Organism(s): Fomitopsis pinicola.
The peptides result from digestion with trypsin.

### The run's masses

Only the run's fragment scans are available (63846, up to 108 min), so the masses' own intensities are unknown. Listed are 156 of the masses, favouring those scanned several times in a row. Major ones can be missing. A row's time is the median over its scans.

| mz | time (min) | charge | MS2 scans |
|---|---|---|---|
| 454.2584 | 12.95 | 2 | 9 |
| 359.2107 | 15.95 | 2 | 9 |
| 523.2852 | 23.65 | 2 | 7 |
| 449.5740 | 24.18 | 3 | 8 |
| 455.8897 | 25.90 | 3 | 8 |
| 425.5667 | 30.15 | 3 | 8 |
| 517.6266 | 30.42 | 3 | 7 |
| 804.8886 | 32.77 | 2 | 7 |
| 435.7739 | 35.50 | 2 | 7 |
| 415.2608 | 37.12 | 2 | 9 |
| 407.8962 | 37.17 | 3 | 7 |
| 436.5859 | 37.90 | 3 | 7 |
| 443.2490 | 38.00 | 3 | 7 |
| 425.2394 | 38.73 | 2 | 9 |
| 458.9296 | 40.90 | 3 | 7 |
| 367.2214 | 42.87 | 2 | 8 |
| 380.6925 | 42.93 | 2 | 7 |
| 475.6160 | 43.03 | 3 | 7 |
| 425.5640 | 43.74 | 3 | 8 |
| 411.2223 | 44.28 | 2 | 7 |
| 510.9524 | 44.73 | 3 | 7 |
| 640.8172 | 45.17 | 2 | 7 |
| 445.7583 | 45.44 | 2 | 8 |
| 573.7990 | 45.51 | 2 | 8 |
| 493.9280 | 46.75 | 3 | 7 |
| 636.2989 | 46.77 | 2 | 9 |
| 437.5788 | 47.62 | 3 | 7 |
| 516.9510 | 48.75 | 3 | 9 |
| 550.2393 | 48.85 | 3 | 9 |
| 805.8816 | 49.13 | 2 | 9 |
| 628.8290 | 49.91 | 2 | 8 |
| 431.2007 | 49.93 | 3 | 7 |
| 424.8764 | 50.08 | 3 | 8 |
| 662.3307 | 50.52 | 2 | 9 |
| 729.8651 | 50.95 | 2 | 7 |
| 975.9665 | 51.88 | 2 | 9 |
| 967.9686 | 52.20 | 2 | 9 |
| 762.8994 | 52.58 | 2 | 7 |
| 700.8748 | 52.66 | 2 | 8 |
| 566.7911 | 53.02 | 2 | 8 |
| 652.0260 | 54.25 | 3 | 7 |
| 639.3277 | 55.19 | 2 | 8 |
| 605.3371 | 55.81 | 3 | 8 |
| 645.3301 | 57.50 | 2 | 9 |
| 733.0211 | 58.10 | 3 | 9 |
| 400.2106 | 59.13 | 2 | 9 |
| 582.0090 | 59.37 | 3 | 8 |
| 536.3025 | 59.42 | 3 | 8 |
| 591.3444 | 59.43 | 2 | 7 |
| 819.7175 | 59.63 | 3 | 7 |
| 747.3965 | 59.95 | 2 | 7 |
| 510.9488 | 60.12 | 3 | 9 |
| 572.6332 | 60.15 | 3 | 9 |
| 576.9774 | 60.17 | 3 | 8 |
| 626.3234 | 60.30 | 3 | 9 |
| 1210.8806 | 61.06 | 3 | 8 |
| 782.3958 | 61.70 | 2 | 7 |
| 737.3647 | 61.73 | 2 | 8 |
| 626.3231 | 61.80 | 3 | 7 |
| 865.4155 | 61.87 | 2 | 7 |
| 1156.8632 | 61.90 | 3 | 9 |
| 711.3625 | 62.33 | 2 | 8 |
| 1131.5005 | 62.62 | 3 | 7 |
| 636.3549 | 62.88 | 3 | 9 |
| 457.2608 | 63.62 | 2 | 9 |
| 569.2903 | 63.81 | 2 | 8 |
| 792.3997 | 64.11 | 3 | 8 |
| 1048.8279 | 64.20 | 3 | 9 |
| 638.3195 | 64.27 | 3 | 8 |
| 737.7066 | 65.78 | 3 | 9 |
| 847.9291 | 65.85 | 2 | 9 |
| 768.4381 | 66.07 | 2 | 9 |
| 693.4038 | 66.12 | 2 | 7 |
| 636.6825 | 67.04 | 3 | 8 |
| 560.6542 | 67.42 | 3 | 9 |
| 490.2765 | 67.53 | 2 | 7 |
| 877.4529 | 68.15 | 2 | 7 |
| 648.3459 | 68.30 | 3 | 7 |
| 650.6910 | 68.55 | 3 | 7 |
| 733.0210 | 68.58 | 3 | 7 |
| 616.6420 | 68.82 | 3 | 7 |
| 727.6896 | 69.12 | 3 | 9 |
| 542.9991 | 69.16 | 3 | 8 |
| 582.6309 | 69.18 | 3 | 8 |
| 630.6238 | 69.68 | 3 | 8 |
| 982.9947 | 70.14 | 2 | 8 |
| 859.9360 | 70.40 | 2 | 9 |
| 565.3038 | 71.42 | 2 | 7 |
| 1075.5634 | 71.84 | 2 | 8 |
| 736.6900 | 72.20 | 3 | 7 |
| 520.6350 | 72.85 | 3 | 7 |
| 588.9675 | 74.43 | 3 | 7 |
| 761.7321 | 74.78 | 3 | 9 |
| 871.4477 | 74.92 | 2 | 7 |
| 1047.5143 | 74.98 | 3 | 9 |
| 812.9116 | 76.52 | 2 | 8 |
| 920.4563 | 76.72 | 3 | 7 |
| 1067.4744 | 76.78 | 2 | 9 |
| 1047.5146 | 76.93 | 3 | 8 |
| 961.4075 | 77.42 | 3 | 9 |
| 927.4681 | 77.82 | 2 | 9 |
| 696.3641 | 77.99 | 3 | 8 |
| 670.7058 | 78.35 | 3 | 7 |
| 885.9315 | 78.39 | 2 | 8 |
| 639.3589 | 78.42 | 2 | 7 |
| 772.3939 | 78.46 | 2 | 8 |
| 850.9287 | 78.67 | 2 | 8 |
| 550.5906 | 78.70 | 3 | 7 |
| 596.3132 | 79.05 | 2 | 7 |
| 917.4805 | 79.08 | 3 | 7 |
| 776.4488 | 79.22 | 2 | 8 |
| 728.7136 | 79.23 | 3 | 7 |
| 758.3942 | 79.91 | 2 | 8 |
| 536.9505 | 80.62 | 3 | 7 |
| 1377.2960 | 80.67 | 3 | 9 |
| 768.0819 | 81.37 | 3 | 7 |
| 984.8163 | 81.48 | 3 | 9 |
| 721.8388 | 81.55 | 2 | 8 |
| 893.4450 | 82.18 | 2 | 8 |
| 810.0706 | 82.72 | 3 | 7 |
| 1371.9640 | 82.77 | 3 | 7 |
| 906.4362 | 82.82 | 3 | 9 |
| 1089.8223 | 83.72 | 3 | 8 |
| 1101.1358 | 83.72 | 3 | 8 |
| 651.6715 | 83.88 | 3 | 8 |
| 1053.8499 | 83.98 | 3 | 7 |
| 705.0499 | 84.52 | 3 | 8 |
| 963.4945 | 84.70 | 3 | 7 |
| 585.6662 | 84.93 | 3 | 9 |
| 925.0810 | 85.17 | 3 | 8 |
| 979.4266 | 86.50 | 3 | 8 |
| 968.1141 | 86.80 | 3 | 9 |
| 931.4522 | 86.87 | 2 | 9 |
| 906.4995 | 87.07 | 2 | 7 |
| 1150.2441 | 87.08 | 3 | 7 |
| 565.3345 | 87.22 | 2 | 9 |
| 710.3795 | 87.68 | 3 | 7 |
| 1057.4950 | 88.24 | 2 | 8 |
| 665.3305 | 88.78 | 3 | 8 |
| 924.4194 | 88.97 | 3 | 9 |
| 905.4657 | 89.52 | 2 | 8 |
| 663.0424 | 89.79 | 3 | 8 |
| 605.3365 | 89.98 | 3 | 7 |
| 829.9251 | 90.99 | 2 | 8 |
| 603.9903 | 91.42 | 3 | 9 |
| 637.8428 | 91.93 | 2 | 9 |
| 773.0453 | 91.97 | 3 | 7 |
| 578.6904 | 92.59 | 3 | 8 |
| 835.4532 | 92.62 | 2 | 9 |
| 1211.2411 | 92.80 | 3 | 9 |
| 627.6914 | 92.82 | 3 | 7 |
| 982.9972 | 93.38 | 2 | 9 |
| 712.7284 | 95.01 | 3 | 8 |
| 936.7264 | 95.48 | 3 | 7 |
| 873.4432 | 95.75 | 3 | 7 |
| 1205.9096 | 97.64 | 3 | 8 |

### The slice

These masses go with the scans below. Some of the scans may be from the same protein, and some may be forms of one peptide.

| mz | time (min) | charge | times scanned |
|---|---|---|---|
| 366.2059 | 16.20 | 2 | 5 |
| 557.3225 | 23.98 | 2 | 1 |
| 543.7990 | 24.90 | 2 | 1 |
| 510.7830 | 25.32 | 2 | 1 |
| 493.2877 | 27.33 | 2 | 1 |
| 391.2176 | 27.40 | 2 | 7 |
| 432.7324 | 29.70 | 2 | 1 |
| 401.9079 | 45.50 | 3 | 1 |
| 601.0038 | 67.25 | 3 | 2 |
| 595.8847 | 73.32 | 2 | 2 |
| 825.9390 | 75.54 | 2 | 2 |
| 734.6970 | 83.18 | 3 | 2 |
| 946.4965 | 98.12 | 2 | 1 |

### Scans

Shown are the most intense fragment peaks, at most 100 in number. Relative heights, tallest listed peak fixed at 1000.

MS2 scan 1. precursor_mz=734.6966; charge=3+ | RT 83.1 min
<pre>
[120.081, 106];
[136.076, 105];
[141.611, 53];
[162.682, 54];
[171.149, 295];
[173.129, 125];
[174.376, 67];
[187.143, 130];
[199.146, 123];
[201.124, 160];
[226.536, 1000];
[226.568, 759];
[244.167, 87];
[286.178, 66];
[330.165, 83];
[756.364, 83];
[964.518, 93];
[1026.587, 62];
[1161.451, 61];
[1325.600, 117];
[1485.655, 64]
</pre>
Match: VVSLEYSVDDMLQDIHNPK
Match probability: 0.90
From: Alanine--tRNA ligase (ALA1, S8E422, Fomitopsis schrenkii)
Marked peaks: 136.076 is immonium Y; 171.149 is a2; 199.146 is b2; 244.167 is y2; 286.178 is b3; 330.165 is internal SLE; 756.364 is y13 2+; 964.518 is y8; 1325.600 is y11

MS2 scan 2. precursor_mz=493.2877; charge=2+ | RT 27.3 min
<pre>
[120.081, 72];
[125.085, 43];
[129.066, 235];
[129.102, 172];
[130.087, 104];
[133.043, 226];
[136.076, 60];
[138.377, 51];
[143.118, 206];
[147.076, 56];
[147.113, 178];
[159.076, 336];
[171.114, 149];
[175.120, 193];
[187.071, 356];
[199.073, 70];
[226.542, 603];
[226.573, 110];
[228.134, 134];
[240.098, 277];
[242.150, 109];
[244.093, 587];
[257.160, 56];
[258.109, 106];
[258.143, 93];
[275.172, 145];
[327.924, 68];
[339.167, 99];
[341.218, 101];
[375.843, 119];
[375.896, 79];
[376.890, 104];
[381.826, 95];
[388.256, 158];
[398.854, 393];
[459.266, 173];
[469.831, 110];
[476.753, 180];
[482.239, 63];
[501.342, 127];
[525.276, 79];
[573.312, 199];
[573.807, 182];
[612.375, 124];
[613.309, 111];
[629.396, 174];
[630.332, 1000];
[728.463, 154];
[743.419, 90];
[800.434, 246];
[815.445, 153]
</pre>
Match: EQVQILQK
Match probability: 0.98
From: GMP synthase [glutamine-hydrolyzing] (FOMPIDRAFT_1161212, S8E9L4, Fomitopsis schrenkii)
Marked peaks: 129.102 is y1-H2O; 130.087 is y1-NH3; 147.113 is y1; 240.098 is b2-H2O; 257.160 is y2-H2O; 258.109 is b2; 258.143 is y2-NH3; 275.172 is y2; 339.167 is b3-H2O; 388.256 is y3; 501.342 is y4; 612.375 is y5-NH3; 629.396 is y5; 728.463 is y6
Likely co-fragmented peptide: DAGLGNGGLGR (2+, m/z 493.75): 175.120 is y1; 187.071 is b2; 244.093 is b3; 459.266 is y5; 573.312 is y6; 630.332 is y7; 743.419 is y8; 800.434 is y9

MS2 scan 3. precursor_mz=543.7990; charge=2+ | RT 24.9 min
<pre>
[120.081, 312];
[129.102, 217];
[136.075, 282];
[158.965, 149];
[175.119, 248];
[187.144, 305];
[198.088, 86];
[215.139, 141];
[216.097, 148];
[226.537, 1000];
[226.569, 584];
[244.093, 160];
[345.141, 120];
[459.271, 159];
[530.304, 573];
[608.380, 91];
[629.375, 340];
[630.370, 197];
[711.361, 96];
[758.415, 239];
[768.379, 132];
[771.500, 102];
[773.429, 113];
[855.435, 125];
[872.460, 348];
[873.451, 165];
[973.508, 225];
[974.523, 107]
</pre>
Match: ITNEVAGINR
Match probability: 0.99
From: GMP synthase [glutamine-hydrolyzing] (FOMPIDRAFT_1161212, S8E9L4, Fomitopsis schrenkii)
Marked peaks: 175.119 is y1; 187.144 is a2; 215.139 is b2; 345.141 is internal TNE; 459.271 is y4; 530.304 is y5; 629.375 is y6; 758.415 is y7; 855.435 is y8-NH3; 872.460 is y8; 973.508 is y9

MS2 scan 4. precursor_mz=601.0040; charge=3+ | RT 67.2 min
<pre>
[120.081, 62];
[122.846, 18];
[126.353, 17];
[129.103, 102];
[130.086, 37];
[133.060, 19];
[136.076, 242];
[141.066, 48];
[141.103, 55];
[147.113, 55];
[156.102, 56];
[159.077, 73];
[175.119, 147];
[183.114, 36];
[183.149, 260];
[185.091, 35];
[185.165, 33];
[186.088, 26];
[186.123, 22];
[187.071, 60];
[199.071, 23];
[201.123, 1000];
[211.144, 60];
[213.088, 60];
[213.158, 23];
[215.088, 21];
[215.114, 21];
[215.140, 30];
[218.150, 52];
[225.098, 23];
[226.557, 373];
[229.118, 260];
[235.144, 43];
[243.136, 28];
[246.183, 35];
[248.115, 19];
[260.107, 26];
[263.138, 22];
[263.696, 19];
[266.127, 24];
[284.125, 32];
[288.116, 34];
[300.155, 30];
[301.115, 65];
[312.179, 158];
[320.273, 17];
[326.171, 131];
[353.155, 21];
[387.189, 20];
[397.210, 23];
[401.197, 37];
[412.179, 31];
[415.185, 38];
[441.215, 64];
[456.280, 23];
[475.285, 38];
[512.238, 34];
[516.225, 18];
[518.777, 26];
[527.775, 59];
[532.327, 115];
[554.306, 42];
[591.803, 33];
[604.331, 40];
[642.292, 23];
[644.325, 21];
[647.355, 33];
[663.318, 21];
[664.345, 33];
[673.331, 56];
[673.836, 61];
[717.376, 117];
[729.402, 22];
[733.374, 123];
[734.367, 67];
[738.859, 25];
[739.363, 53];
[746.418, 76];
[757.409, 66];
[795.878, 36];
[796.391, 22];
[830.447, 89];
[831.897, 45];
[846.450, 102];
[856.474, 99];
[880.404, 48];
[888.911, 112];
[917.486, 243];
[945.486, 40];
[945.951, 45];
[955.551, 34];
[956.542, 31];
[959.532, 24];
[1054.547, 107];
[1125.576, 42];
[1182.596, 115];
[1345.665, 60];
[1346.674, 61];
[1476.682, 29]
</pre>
Match: TGEIKDLVVIEESGIAK
Match probability: 0.99
From: Alanine--tRNA ligase (ALA1, S8E422, Fomitopsis schrenkii)
Marked peaks: 129.103 is y1-H2O; 130.086 is y1-NH3; 141.066 is b2-H2O; 147.113 is y1; 159.077 is b2; 201.123 is y2-NH3; 218.150 is y2; 288.116 is b3; 300.155 is internal GEI; 387.189 is internal ESGI; 401.197 is b4; 456.280 is internal KDLV; 475.285 is y5; 604.331 is y6; 644.325 is b6; 733.374 is y7; 757.409 is b7; 846.450 is y8; 856.474 is b8; 955.551 is b9

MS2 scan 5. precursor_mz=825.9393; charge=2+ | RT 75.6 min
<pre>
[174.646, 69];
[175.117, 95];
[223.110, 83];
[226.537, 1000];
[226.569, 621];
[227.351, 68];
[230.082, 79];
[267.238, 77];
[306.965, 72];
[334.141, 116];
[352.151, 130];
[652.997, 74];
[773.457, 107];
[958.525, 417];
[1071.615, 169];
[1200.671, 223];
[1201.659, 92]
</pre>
Match: SYTVELGQADISVLR
Match probability: 0.90
From: Alanine--tRNA ligase (ALA1, S8E422, Fomitopsis schrenkii)
Marked peaks: 175.117 is y1; 223.110 is a2; 334.141 is b3-H2O; 352.151 is b3; 773.457 is y7; 958.525 is y9; 1071.615 is y10; 1200.671 is y11

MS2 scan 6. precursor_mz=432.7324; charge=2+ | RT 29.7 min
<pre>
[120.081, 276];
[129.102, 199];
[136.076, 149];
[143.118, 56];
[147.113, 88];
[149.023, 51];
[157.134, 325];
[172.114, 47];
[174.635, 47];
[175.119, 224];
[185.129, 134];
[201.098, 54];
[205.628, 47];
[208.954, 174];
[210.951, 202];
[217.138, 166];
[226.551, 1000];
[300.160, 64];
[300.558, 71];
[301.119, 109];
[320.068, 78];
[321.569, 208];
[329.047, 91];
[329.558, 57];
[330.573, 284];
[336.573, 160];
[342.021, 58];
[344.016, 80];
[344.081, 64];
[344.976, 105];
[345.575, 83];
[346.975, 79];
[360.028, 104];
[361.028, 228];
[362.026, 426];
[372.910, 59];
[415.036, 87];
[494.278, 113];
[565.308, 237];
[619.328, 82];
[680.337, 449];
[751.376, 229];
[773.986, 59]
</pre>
Match: LADAFTAR
Match probability: 0.95
From: Alanine--tRNA ligase (ALA1, S8E422, Fomitopsis schrenkii)
Marked peaks: 120.081 is immonium F; 157.134 is a2; 175.119 is y1; 185.129 is b2; 300.160 is b3; 494.278 is y4; 565.308 is y5; 680.337 is y6; 751.376 is y7

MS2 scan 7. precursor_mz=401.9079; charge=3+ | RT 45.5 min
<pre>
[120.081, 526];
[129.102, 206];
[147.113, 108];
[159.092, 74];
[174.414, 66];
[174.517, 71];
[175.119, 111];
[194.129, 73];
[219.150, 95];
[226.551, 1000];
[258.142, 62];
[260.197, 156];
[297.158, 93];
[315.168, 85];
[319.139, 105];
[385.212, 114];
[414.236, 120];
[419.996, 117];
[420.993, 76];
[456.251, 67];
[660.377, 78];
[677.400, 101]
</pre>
Match: GKEVIGNFVLK
Match probability: 0.99
From: GMP synthase [glutamine-hydrolyzing] (FOMPIDRAFT_1161212, S8E9L4, Fomitopsis schrenkii)
Marked peaks: 120.081 is immonium F; 129.102 is y1-H2O; 147.113 is y1; 260.197 is y2; 297.158 is b3-H2O; 315.168 is b3; 319.139 is internal GNF; 414.236 is b4; 660.377 is y6-NH3; 677.400 is y6

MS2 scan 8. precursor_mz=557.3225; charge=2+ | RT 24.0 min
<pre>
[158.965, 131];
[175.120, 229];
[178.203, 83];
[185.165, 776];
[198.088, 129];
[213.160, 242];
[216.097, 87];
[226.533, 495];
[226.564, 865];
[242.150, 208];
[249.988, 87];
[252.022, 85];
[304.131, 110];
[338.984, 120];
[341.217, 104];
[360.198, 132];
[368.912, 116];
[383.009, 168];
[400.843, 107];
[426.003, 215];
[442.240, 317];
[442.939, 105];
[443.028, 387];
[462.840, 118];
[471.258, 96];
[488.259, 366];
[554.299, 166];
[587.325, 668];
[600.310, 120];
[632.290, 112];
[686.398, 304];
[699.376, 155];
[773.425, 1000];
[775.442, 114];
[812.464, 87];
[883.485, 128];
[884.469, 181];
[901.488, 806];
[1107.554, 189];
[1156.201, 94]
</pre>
Match: VLQSVVQQGR
Match probability: 0.99
From: Alanine--tRNA ligase (ALA1, S8E422, Fomitopsis schrenkii)
Marked peaks: 175.120 is y1; 185.165 is a2; 198.088 is internal QS-H2O; 213.160 is b2; 216.097 is internal QS; 242.150 is internal LQ; 341.217 is b3; 360.198 is y3; 442.240 is y8-H2O 2+; 488.259 is y4; 587.325 is y5; 686.398 is y6; 773.425 is y7; 883.485 is y8-H2O; 884.469 is y8-NH3; 901.488 is y8

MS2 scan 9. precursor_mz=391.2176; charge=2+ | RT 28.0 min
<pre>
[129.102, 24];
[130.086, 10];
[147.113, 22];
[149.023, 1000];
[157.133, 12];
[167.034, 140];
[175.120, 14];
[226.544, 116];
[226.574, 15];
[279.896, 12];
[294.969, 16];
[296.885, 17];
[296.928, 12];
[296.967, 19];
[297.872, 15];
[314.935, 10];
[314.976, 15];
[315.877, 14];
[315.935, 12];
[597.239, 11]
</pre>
Match: no peptide assigned

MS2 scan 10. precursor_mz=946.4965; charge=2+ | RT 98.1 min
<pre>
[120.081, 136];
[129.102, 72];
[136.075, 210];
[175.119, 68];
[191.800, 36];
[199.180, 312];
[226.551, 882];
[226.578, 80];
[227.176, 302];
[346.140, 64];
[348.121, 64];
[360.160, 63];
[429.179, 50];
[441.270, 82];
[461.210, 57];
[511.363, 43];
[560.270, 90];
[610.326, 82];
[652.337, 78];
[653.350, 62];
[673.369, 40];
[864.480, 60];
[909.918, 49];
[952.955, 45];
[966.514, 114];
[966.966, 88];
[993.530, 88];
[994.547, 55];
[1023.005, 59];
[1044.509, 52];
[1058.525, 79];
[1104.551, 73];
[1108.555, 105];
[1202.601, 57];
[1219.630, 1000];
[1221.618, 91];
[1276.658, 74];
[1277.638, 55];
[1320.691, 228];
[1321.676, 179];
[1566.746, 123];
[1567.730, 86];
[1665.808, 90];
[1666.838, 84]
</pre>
Match: no reliable match

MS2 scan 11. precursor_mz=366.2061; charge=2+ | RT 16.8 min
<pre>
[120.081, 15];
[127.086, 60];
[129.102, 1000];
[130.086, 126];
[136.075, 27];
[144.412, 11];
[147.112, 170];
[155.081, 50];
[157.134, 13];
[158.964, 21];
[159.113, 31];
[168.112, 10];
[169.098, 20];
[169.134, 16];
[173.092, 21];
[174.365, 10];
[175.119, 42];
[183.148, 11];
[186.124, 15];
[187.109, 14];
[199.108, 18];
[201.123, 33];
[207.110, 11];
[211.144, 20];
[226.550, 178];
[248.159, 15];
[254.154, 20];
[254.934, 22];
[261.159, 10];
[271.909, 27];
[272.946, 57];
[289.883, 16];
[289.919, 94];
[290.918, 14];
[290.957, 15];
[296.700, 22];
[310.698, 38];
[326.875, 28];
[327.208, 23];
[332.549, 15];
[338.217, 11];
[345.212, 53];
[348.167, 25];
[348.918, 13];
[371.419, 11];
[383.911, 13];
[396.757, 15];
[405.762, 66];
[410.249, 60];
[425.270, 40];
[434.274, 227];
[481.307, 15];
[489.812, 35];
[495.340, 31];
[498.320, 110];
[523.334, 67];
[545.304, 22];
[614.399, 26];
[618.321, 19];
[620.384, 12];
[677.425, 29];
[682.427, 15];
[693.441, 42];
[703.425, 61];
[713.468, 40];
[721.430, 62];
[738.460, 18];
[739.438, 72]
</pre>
Match: not identified

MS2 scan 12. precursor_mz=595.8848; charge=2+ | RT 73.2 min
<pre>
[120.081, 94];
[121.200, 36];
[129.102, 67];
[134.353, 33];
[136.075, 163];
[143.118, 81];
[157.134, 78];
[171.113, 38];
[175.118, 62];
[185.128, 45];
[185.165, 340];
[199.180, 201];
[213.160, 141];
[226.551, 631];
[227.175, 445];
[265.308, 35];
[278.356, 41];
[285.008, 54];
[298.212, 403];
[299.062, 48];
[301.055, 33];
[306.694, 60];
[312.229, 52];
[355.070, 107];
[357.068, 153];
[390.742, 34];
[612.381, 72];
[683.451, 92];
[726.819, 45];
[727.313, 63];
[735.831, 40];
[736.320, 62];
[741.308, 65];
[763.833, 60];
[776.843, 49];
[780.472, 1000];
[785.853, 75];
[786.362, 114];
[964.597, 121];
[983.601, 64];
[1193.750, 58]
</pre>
Match: LLAIPAPLVQR
Match probability: 0.99
From: GMP synthase [glutamine-hydrolyzing] (FOMPIDRAFT_1161212, S8E9L4, Fomitopsis schrenkii)
Marked peaks: 157.134 is internal LA-CO; 175.118 is y1; 185.128 is internal LA; 185.165 is internal LV-CO; 199.180 is a2; 213.160 is internal LV; 227.175 is b2; 298.212 is b3; 306.694 is y5 2+; 390.742 is y7 2+; 612.381 is y5; 780.472 is y7; 964.597 is y9

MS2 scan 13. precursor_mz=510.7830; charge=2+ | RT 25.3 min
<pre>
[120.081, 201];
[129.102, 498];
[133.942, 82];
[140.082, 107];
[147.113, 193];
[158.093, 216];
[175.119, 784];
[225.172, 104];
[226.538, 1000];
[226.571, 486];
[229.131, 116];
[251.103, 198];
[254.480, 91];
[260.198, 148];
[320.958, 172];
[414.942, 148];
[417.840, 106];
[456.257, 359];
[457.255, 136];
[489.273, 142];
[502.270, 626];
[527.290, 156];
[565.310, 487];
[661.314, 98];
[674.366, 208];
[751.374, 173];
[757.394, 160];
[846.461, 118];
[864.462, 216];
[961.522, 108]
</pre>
Compared with scan 6, this peptide measures about 156.10 Da heavier. The peaks in common include scan 6's y1, y5 and y7. Moved by the same mass: that scan's b3 to 456.257 (b4 here).
Match: RLADAFTAR
Match probability: 0.99
From: Alanine--tRNA ligase (ALA1, S8E422, Fomitopsis schrenkii)
Marked peaks: 120.081 is immonium F; 158.093 is y1-NH3; 175.119 is y1; 229.131 is y2-NH3; 456.257 is b4; 502.270 is p-NH3 2+; 527.290 is b5; 565.310 is y5; 674.366 is b6; 751.374 is y7; 757.394 is b7-H2O; 846.461 is b8; 864.462 is y8

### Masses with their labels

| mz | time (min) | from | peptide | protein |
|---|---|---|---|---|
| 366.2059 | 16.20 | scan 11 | unlabelled | - |
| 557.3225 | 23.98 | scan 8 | VLQSVVQQGR | ALA1 |
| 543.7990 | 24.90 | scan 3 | ITNEVAGINR | GMP synthase [glutamine-hydrolyzing] (S8E9L4) |
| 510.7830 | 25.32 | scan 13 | RLADAFTAR | ALA1 |
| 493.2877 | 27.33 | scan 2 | EQVQILQK | GMP synthase [glutamine-hydrolyzing] (S8E9L4) |
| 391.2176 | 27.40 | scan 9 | unlabelled | - |
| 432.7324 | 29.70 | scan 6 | LADAFTAR | ALA1 |
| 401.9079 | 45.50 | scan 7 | GKEVIGNFVLK | GMP synthase [glutamine-hydrolyzing] (S8E9L4) |
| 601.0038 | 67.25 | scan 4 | TGEIKDLVVIEESGIAK | ALA1 |
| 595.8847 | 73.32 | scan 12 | LLAIPAPLVQR | GMP synthase [glutamine-hydrolyzing] (S8E9L4) |
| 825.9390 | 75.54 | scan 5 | SYTVELGQADISVLR | ALA1 |
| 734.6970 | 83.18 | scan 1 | VVSLEYSVDDMLQDIHNPK | ALA1 |
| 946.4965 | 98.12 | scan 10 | unlabelled | - |

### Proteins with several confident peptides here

- Scans 1, 4, 5, 6, 8 and 13: 6 peptides of Alanine--tRNA ligase (ALA1, S8E422, Fomitopsis schrenkii). These scans cover residues 695-713, 730-746, 764-772, 790-804 and 863-872 of its 958 residues.
- Scans 2, 3, 7 and 12: 4 peptides of GMP synthase [glutamine-hydrolyzing] (FOMPIDRAFT_1161212, S8E9L4, Fomitopsis schrenkii). These scans cover residues 189-199, 404-414, 433-440 and 514-523 of its 539 residues.